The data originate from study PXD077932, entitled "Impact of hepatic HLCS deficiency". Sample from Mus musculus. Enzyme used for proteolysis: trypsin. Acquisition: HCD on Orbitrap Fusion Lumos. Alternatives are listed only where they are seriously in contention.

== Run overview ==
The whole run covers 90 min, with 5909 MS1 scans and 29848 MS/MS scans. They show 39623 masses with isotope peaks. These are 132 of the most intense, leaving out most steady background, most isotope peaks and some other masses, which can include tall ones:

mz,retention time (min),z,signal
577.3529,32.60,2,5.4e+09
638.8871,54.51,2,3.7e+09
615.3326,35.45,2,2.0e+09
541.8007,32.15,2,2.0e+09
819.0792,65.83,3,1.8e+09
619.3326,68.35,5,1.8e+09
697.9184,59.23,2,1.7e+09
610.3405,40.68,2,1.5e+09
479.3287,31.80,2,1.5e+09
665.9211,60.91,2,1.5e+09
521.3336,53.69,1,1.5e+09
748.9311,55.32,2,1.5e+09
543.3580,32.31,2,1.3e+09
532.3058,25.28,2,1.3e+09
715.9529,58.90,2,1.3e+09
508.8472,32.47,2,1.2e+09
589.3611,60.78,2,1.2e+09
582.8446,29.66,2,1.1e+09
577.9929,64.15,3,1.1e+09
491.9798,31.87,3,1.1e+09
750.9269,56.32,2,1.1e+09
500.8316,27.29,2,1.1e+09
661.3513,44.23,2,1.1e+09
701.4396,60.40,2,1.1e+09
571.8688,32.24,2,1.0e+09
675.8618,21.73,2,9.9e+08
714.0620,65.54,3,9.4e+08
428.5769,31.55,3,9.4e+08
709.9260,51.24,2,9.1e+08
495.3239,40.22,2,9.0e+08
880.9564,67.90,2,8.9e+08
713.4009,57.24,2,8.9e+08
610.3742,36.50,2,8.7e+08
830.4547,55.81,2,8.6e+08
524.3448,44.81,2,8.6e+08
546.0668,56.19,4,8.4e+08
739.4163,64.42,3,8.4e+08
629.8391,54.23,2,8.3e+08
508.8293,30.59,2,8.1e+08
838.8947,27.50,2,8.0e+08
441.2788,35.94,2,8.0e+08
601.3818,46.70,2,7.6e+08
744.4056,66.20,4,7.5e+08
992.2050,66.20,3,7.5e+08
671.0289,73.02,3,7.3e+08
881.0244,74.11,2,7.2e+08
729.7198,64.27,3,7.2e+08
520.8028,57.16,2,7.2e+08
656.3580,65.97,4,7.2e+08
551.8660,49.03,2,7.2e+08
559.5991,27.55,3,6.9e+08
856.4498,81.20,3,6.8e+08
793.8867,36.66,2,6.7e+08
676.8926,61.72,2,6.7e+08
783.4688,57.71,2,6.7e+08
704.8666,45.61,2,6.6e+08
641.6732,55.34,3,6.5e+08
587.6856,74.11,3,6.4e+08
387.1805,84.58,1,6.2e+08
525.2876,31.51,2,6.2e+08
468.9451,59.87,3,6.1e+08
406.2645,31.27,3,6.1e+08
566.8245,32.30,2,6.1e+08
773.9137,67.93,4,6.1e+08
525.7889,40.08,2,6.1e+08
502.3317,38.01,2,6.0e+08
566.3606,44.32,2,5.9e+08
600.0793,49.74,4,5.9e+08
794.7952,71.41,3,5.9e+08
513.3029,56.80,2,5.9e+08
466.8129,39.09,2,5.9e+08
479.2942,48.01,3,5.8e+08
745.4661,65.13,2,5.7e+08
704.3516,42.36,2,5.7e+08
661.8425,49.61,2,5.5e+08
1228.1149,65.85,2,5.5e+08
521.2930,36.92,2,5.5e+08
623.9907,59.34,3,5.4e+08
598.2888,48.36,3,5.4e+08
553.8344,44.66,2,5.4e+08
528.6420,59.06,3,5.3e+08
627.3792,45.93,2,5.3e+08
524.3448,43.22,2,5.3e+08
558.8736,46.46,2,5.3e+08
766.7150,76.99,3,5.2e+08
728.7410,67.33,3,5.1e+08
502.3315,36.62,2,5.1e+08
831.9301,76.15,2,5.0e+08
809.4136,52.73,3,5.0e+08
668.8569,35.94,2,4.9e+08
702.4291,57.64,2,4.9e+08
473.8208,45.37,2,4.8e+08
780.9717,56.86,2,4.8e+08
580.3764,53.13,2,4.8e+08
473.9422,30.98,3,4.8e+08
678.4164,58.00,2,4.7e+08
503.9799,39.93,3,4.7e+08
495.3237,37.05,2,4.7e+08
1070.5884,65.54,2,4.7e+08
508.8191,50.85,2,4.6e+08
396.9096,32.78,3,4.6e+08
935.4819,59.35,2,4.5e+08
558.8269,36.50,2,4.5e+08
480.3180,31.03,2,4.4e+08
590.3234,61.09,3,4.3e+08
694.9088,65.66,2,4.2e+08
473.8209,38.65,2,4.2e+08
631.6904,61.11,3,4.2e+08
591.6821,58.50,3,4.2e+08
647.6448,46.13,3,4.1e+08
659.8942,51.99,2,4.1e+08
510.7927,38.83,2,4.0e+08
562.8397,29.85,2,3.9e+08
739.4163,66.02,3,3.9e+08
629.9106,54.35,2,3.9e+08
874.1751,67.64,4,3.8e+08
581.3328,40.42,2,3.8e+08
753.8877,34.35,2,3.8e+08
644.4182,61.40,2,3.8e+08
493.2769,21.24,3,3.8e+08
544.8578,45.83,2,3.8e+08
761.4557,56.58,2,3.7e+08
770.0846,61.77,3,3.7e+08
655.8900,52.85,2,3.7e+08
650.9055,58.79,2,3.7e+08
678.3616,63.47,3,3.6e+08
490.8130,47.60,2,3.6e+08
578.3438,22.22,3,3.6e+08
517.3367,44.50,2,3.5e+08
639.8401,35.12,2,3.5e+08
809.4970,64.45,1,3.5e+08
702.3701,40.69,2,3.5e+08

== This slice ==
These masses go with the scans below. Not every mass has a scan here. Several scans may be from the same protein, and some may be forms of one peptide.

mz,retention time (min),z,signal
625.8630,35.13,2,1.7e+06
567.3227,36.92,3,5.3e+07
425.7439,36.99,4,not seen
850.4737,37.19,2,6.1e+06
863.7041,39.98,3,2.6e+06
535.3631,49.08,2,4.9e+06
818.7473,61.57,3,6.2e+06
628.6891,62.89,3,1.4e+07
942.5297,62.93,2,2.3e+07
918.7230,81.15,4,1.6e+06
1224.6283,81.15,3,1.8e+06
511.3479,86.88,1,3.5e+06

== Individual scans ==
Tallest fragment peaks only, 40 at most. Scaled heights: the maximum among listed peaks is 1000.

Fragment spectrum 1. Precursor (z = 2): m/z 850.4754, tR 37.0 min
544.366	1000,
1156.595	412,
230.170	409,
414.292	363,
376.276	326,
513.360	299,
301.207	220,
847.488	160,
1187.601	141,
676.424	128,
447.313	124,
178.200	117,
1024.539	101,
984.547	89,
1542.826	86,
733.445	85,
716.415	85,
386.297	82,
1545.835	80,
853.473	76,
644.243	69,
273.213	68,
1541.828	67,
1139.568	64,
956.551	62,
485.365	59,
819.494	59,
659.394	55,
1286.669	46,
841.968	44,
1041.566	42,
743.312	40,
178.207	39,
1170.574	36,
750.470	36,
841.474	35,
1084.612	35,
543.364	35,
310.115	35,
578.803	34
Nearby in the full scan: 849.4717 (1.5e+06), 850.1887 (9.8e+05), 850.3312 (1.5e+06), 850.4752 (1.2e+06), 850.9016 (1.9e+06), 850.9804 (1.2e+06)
Likeliest peptide: (tmt)-ALVYGNHGDPAK(tmt)
Est. probability: 90%
Ions assigned:
544.366	1000 y3,
1156.595	412 b9,
230.170	409 tag ion,
414.292	363 b2,
376.276	326 y1,
513.360	299 b3,
301.207	220 b1,
847.488	160 b6,
1187.601	141 y9,
676.424	128 b4,
447.313	124 y2,
178.200	117 unassigned,
1024.539	101 y8,
984.547	89 b7,
1542.826	86 unassigned,
733.445	85 b5,
716.415	85 y5,
386.297	82 a2,
1545.835	80 unassigned,
853.473	76 y6,
644.243	69 unassigned,
273.213	68 a1,
1541.828	67 unassigned,
1139.568	64 b9-NH3,
956.551	62 a7,
485.365	59 a3,
819.494	59 a6,
659.394	55 y4,
1286.669	46 y10,
841.968	44 p-NH3++,
1041.566	42 b8,
743.312	40 unassigned,
178.207	39 unassigned,
1170.574	36 y9-NH3,
750.470	36 unassigned,
841.474	35 p-H2O++,
1084.612	35 unassigned,
543.364	35 unassigned,
310.115	35 int. HGD,
578.803	34 b9++

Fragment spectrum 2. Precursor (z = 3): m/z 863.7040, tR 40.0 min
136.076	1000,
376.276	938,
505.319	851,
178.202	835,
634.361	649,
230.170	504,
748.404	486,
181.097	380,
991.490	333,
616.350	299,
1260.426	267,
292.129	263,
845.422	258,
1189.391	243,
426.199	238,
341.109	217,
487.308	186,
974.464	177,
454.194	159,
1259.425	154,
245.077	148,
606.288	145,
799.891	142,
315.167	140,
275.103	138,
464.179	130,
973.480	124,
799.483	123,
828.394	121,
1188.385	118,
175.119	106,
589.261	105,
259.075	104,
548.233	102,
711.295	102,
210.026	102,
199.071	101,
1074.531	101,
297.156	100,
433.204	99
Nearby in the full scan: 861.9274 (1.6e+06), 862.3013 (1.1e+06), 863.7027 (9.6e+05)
Likeliest peptide: YQGDGIVEDDEETM(ox)ENNEEK(tmt)
Est. probability: 90%
Ions assigned:
136.076	1000 Y immonium,
376.276	938 y1,
505.319	851 y2,
178.202	835 unassigned,
634.361	649 y3,
230.170	504 tag ion,
748.404	486 y4,
181.097	380 unassigned,
991.490	333 y6,
616.350	299 y3-H2O,
1260.426	267 unassigned,
292.129	263 b2,
845.422	258 y5-NH3,
1189.391	243 unassigned,
426.199	238 unassigned,
341.109	217 unassigned,
487.308	186 y2-H2O,
974.464	177 y6-NH3,
454.194	159 unassigned,
1259.425	154 unassigned,
245.077	148 int. ED,
606.288	145 unassigned,
799.891	142 unassigned,
315.167	140 unassigned,
275.103	138 b2-NH3,
464.179	130 b4,
973.480	124 y6-H2O,
799.483	123 unassigned,
828.394	121 unassigned,
1188.385	118 unassigned,
175.119	106 unassigned,
589.261	105 unassigned,
259.075	104 unassigned,
548.233	102 unassigned,
711.295	102 unassigned,
210.026	102 unassigned,
199.071	101 unassigned,
1074.531	101 y7-CH4SO,
297.156	100 unassigned,
433.204	99 unassigned

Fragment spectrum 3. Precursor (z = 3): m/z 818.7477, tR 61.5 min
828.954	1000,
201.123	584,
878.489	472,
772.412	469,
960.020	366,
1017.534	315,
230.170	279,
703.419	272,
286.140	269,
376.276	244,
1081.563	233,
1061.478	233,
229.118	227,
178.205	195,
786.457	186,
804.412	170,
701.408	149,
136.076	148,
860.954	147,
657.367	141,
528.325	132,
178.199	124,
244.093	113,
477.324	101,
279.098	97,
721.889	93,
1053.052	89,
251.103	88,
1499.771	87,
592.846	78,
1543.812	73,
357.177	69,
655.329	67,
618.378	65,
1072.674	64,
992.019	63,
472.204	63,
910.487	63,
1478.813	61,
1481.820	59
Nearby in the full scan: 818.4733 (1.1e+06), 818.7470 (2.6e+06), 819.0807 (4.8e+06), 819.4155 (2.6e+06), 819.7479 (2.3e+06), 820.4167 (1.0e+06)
Likeliest peptide: DLGADYVLTEEELRM(ox)PETK(tmt)
Est. probability: 99%
Ions assigned:
828.954	1000 y12-CH4SO++,
201.123	584 a2,
878.489	472 y13-CH4SO++,
772.412	469 y11-CH4SO++,
960.020	366 y14-CH4SO++,
1017.534	315 unassigned,
230.170	279 tag ion,
703.419	272 y4,
286.140	269 b3,
376.276	244 y1,
1081.563	233 unassigned,
1061.478	233 unassigned,
229.118	227 b2,
178.205	195 unassigned,
786.457	186 y5-CH4SO,
804.412	170 y11++,
701.408	149 unassigned,
136.076	148 Y immonium,
860.954	147 y12++,
657.367	141 unassigned,
528.325	132 unassigned,
178.199	124 unassigned,
244.093	113 int. GAD,
477.324	101 y2,
279.098	97 unassigned,
721.889	93 unassigned,
1053.052	89 unassigned,
251.103	88 unassigned,
1499.771	87 unassigned,
592.846	78 unassigned,
1543.812	73 y11-CH4SO,
357.177	69 b4,
655.329	67 unassigned,
618.378	65 unassigned,
1072.674	64 unassigned,
992.019	63 y14++,
472.204	63 b5,
910.487	63 y13++,
1478.813	61 unassigned,
1481.820	59 unassigned

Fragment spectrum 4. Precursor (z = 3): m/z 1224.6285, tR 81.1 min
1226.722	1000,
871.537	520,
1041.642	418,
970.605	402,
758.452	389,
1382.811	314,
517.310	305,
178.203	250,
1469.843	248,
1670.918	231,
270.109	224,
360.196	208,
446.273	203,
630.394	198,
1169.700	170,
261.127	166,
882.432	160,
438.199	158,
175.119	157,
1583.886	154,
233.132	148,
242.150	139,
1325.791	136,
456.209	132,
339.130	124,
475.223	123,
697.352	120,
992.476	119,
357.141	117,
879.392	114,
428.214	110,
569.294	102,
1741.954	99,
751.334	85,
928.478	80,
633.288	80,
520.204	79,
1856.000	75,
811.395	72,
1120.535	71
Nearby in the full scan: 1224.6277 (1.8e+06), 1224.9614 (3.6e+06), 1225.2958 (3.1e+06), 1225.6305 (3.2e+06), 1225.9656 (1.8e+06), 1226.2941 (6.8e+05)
Likeliest peptide: M(ox)LVDFEQLQPGDSVIQNASNSGVGQAVIQIASALR
Est. probability: 99%
Ions assigned:
1226.722	1000 y12,
871.537	520 y8,
1041.642	418 y10,
970.605	402 y9,
758.452	389 y7,
1382.811	314 y14,
517.310	305 y5,
178.203	250 unassigned,
1469.843	248 y15,
1670.918	231 y17,
270.109	224 int. PGD,
360.196	208 b3,
446.273	203 y4,
630.394	198 y6,
1169.700	170 y11,
261.127	166 b2,
882.432	160 unassigned,
438.199	158 unassigned,
175.119	157 y1,
1583.886	154 y16,
233.132	148 a2,
242.150	139 int. QL,
1325.791	136 y13,
456.209	132 int. PGDSV,
339.130	124 unassigned,
475.223	123 b4,
697.352	120 unassigned,
992.476	119 b8,
357.141	117 int. PGDS,
879.392	114 b7,
428.214	110 unassigned,
569.294	102 int. PGDSVI,
1741.954	99 y18,
751.334	85 b6,
928.478	80 b8-CH4SO,
633.288	80 unassigned,
520.204	79 int. DFEQ,
1856.000	75 y19,
811.395	72 unassigned,
1120.535	71 b9

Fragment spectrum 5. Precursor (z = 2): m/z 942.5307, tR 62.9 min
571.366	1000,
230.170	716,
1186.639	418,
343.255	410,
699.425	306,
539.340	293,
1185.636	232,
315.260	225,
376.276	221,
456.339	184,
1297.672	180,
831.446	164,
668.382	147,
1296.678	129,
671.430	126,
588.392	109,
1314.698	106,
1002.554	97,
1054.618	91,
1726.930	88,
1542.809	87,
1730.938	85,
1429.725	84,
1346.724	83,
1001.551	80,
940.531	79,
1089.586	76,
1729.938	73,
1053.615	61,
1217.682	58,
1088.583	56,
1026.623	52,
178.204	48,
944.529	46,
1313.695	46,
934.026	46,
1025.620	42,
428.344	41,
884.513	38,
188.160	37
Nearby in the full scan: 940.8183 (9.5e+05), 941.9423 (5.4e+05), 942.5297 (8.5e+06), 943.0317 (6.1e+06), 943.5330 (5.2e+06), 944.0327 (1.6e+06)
Likeliest peptide: (tmt)-LLDQPSGLYEYK(tmt)
Est. probability: 99%
Ions assigned:
571.366	1000 b3,
230.170	716 tag ion,
1186.639	418 unassigned,
343.255	410 b1,
699.425	306 b4,
539.340	293 y2,
1185.636	232 y8,
315.260	225 a1,
376.276	221 y1,
456.339	184 b2,
1297.672	180 y9-NH3 isotope,
831.446	164 y4,
668.382	147 y3,
1296.678	129 y9-NH3,
671.430	126 a4,
588.392	109 unassigned,
1314.698	106 unassigned,
1002.554	97 y6 isotope,
1054.618	91 unassigned,
1726.930	88 unassigned,
1542.809	87 unassigned,
1730.938	85 unassigned,
1429.725	84 unassigned,
1346.724	83 unassigned,
1001.551	80 y6,
940.531	79 b7,
1089.586	76 y7 isotope,
1729.938	73 unassigned,
1053.615	61 b8,
1217.682	58 unassigned,
1088.583	56 y7,
1026.623	52 a8 isotope,
178.204	48 unassigned,
944.529	46 y5,
1313.695	46 y9,
934.026	46 unassigned,
1025.620	42 a8,
428.344	41 a2,
884.513	38 unassigned,
188.160	37 unassigned

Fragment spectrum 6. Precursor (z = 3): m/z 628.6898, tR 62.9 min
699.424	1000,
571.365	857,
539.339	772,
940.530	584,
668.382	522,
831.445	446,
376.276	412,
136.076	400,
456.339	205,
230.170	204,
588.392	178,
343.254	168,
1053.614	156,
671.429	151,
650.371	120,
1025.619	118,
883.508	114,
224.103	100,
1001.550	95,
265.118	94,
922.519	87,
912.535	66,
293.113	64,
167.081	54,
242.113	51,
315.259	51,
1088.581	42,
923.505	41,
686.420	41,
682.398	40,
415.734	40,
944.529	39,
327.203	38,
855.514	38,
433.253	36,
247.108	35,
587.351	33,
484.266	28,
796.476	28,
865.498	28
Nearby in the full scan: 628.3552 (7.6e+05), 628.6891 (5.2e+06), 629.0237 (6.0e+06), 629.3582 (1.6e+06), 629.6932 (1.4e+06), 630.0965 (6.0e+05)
Same neutral mass as scan 5, in a different charge state and at about the same time. The peaks in common include scan 5's b8, y1, y2, y3, y4, y5, y6 and y7.
Likeliest peptide: (tmt)-LLDQPSGLYEYK(tmt)
Est. probability: 99%
Ions assigned:
699.424	1000 b4,
571.365	857 b3,
539.339	772 y2,
940.530	584 b7,
668.382	522 y3,
831.445	446 y4,
376.276	412 y1,
136.076	400 Y immonium,
456.339	205 b2,
230.170	204 tag ion,
588.392	178 unassigned,
343.254	168 b1,
1053.614	156 b8,
671.429	151 a4,
650.371	120 y3-H2O,
1025.619	118 a8,
883.508	114 b6,
224.103	100 int. PSG-H2O,
1001.550	95 y6,
265.118	94 int. YE-CO,
922.519	87 b7-H2O,
912.535	66 a7,
293.113	64 int. YE,
167.081	54 unassigned,
242.113	51 int. PSG,
315.259	51 a1,
1088.581	42 y7,
923.505	41 b7-NH3,
686.420	41 unassigned,
682.398	40 b4-NH3,
415.734	40 unassigned,
944.529	39 y5,
327.203	38 unassigned,
855.514	38 a6,
433.253	36 unassigned,
247.108	35 unassigned,
587.351	33 unassigned,
484.266	28 unassigned,
796.476	28 b5,
865.498	28 b6-H2O

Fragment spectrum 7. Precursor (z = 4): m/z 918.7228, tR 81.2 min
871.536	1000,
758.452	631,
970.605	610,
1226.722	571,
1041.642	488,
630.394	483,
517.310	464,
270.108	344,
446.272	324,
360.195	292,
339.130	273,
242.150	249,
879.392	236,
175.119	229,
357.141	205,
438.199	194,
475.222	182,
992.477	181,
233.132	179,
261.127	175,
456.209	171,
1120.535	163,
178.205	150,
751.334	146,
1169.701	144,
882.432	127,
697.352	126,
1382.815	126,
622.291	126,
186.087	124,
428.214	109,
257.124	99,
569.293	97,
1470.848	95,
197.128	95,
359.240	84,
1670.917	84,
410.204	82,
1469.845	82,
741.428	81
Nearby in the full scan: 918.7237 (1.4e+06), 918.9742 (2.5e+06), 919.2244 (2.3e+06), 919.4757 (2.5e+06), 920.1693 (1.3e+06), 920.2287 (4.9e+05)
The same neutral mass as scan 4, at another charge and at about the same time. Shared peaks include scan 4's y8, y9, y10, y11, y12, y14, y15 and y17.
Likeliest peptide: M(ox)LVDFEQLQPGDSVIQNASNSGVGQAVIQIASALR
Est. probability: 99%
Ions assigned:
871.536	1000 y8,
758.452	631 y7,
970.605	610 y9,
1226.722	571 y12,
1041.642	488 y10,
630.394	483 y6,
517.310	464 y5,
270.108	344 int. PGD,
446.272	324 y4,
360.195	292 b3,
339.130	273 unassigned,
242.150	249 int. QL,
879.392	236 b7,
175.119	229 y1,
357.141	205 int. PGDS,
438.199	194 unassigned,
475.222	182 b4,
992.477	181 b8,
233.132	179 a2,
261.127	175 b2,
456.209	171 int. PGDSV,
1120.535	163 b9,
178.205	150 unassigned,
751.334	146 b6,
1169.701	144 y11,
882.432	127 unassigned,
697.352	126 unassigned,
1382.815	126 y14,
622.291	126 b5,
186.087	124 int. NA,
428.214	109 unassigned,
257.124	99 int. GQA,
569.293	97 int. PGDSVI,
1470.848	95 y15 isotope,
197.128	95 b2-CH4SO,
359.240	84 y3,
1670.917	84 y17,
410.204	82 unassigned,
1469.845	82 y15,
741.428	81 y7-NH3

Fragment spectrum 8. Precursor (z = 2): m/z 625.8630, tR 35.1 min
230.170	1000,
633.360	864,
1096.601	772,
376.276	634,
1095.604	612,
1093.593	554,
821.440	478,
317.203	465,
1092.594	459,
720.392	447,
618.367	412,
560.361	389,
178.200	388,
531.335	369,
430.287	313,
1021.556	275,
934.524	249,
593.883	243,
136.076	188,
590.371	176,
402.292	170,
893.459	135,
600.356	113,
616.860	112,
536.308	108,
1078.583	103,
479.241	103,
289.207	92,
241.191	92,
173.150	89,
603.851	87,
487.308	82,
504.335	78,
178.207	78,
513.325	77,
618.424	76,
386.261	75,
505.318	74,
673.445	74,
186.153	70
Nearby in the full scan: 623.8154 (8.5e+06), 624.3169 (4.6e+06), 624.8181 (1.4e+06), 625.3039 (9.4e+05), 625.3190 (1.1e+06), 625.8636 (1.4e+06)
Likeliest peptide: (tmt)-SLTSPC(cam)K(tmt)
Est. probability: 99%
Ions assigned:
230.170	1000 tag ion,
633.360	864 y3,
1096.601	772 unassigned,
376.276	634 y1,
1095.604	612 unassigned,
1093.593	554 unassigned,
821.440	478 y5,
317.203	465 b1,
1092.594	459 unassigned,
720.392	447 y4,
618.367	412 b4,
560.361	389 unassigned,
178.200	388 unassigned,
531.335	369 b3,
430.287	313 b2,
1021.556	275 unassigned,
934.524	249 y6,
593.883	243 unassigned,
136.076	188 unassigned,
590.371	176 a4,
402.292	170 a2,
893.459	135 unassigned,
600.356	113 b4-H2O,
616.860	112 p-H2O++,
536.308	108 y2,
1078.583	103 unassigned,
479.241	103 unassigned,
289.207	92 a1,
241.191	92 unassigned,
173.150	89 unassigned,
603.851	87 unassigned,
487.308	82 unassigned,
504.335	78 unassigned,
178.207	78 unassigned,
513.325	77 b3-H2O,
618.424	76 unassigned,
386.261	75 unassigned,
505.318	74 unassigned,
673.445	74 unassigned,
186.153	70 unassigned

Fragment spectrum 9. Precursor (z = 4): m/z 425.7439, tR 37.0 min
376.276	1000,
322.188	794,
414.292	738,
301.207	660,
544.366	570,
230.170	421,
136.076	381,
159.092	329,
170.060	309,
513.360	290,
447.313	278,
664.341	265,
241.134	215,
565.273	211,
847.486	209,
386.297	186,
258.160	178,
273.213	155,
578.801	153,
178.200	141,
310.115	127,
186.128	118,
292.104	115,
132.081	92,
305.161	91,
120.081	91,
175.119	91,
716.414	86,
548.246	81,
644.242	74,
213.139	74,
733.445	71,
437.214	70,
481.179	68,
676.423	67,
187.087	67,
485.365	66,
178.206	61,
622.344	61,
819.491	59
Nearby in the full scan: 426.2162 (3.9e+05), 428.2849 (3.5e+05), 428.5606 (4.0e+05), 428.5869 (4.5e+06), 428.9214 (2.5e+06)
Same neutral mass as scan 1, in a different charge state and at about the same time. Recurring here: that scan's b4, b5, b6, b9++, y1, y2, y3 and y5.
Likeliest peptide: (tmt)-ALVYGNHGDPAK(tmt)
Est. probability: 99%
Ions assigned:
376.276	1000 y1,
322.188	794 unassigned,
414.292	738 b2,
301.207	660 b1,
544.366	570 y3,
230.170	421 tag ion,
136.076	381 Y immonium,
159.092	329 unassigned,
170.060	309 unassigned,
513.360	290 b3,
447.313	278 y2,
664.341	265 unassigned,
241.134	215 unassigned,
565.273	211 unassigned,
847.486	209 b6,
386.297	186 a2,
258.160	178 unassigned,
273.213	155 a1,
578.801	153 b9++,
178.200	141 unassigned,
310.115	127 int. HGD,
186.128	118 unassigned,
292.104	115 unassigned,
132.081	92 unassigned,
305.161	91 unassigned,
120.081	91 unassigned,
175.119	91 unassigned,
716.414	86 y5,
548.246	81 unassigned,
644.242	74 unassigned,
213.139	74 unassigned,
733.445	71 b5,
437.214	70 unassigned,
481.179	68 unassigned,
676.423	67 b4,
187.087	67 unassigned,
485.365	66 a3,
178.206	61 unassigned,
622.344	61 unassigned,
819.491	59 a6

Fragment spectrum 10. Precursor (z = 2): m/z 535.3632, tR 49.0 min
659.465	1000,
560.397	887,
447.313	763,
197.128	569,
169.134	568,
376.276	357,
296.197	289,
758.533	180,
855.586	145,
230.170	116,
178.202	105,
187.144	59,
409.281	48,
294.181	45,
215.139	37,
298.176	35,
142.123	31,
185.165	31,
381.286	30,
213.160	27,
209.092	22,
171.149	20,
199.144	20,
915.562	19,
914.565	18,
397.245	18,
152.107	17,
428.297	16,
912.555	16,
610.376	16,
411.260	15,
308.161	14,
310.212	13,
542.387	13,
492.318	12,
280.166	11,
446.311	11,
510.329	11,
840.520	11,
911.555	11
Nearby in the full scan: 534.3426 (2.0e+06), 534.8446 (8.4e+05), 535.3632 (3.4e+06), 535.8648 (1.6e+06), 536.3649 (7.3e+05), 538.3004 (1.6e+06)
Likeliest peptide: LTPVVLAK(tmt)
Est. probability: 99%
Ions assigned:
659.465	1000 y4,
560.397	887 y3,
447.313	763 y2,
197.128	569 b2-H2O,
169.134	568 unassigned,
376.276	357 y1,
296.197	289 int. PVV,
758.533	180 y5,
855.586	145 y6,
230.170	116 tag ion,
178.202	105 unassigned,
187.144	59 a2,
409.281	48 int. PVVL,
294.181	45 b3-H2O,
215.139	37 b2,
298.176	35 int. TPV,
142.123	31 unassigned,
185.165	31 int. VL-CO,
381.286	30 unassigned,
213.160	27 int. VL,
209.092	22 unassigned,
171.149	20 int. VV-CO,
199.144	20 int. VV,
915.562	19 unassigned,
914.565	18 unassigned,
397.245	18 int. TPVV,
152.107	17 unassigned,
428.297	16 y6++,
912.555	16 unassigned,
610.376	16 unassigned,
411.260	15 b4,
308.161	14 unassigned,
310.212	13 unassigned,
542.387	13 y3-H2O,
492.318	12 b5-H2O,
280.166	11 int. TPV-H2O,
446.311	11 unassigned,
510.329	11 b5,
840.520	11 unassigned,
911.555	11 unassigned

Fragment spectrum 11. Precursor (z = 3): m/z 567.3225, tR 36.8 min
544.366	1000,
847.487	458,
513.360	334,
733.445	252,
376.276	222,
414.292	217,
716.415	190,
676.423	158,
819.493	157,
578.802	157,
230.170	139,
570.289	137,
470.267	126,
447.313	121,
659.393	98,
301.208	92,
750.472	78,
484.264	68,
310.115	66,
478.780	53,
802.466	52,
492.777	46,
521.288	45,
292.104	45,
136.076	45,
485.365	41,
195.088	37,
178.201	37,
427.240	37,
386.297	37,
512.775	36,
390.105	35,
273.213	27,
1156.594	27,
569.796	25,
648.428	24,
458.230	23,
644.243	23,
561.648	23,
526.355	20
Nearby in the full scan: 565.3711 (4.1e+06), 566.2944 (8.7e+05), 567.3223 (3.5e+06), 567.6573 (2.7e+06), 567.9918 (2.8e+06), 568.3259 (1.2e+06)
Same neutral mass as scan 9, at another charge and at about the same time. Shared peaks include scan 9's b4, b5, b6, b9++, y1, y2, y3 and y5.
Likeliest peptide: (tmt)-ALVYGNHGDPAK(tmt)
Est. probability: 99%
Ions assigned:
544.366	1000 y3,
847.487	458 b6,
513.360	334 b3,
733.445	252 b5,
376.276	222 y1,
414.292	217 b2,
716.415	190 y5,
676.423	158 b4,
819.493	157 a6,
578.802	157 b9++,
230.170	139 tag ion,
570.289	137 b9-NH3++,
470.267	126 unassigned,
447.313	121 y2,
659.393	98 y4,
301.208	92 b1,
750.472	78 unassigned,
484.264	68 y7++,
310.115	66 int. HGD,
478.780	53 unassigned,
802.466	52 unassigned,
492.777	46 b7++,
521.288	45 b8++,
292.104	45 unassigned,
136.076	45 Y immonium,
485.365	41 a3,
195.088	37 int. HG,
178.201	37 unassigned,
427.240	37 y6++,
386.297	37 a2,
512.775	36 y8++,
390.105	35 unassigned,
273.213	27 a1,
1156.594	27 b9,
569.796	25 b9-H2O++,
648.428	24 a4,
458.230	23 unassigned,
644.243	23 unassigned,
561.648	23 p-NH3+++,
526.355	20 y3-H2O

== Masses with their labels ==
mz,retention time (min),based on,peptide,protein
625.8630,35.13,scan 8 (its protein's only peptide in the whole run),(tmt)-SLTSPC(cam)K(tmt),Ang (rests on one peptide)
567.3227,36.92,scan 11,(tmt)-ALVYGNHGDPAK(tmt),Mecr
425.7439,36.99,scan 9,(tmt)-ALVYGNHGDPAK(tmt),Mecr
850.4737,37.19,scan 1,(tmt)-ALVYGNHGDPAK(tmt),Mecr
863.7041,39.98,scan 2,YQGDGIVEDDEETM(ox)ENNEEK(tmt),Bclaf1
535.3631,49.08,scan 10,LTPVVLAK(tmt),Dctn2
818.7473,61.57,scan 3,DLGADYVLTEEELRM(ox)PETK(tmt),Mecr
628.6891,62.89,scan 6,(tmt)-LLDQPSGLYEYK(tmt),Pctp
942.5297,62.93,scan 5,(tmt)-LLDQPSGLYEYK(tmt),Pctp
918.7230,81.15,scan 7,M(ox)LVDFEQLQPGDSVIQNASNSGVGQAVIQIASALR,Mecr
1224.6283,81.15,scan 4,M(ox)LVDFEQLQPGDSVIQNASNSGVGQAVIQIASALR,Mecr
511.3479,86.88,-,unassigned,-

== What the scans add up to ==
- Scans 1, 3, 4, 7, 9 and 11: 3 peptides of Enoyl-[acyl-carrier-protein] reductase, mitochondrial (Mecr, Q9DCS3). These scans cover residues 45-56, 174-208 and 230-248 of its 373 residues.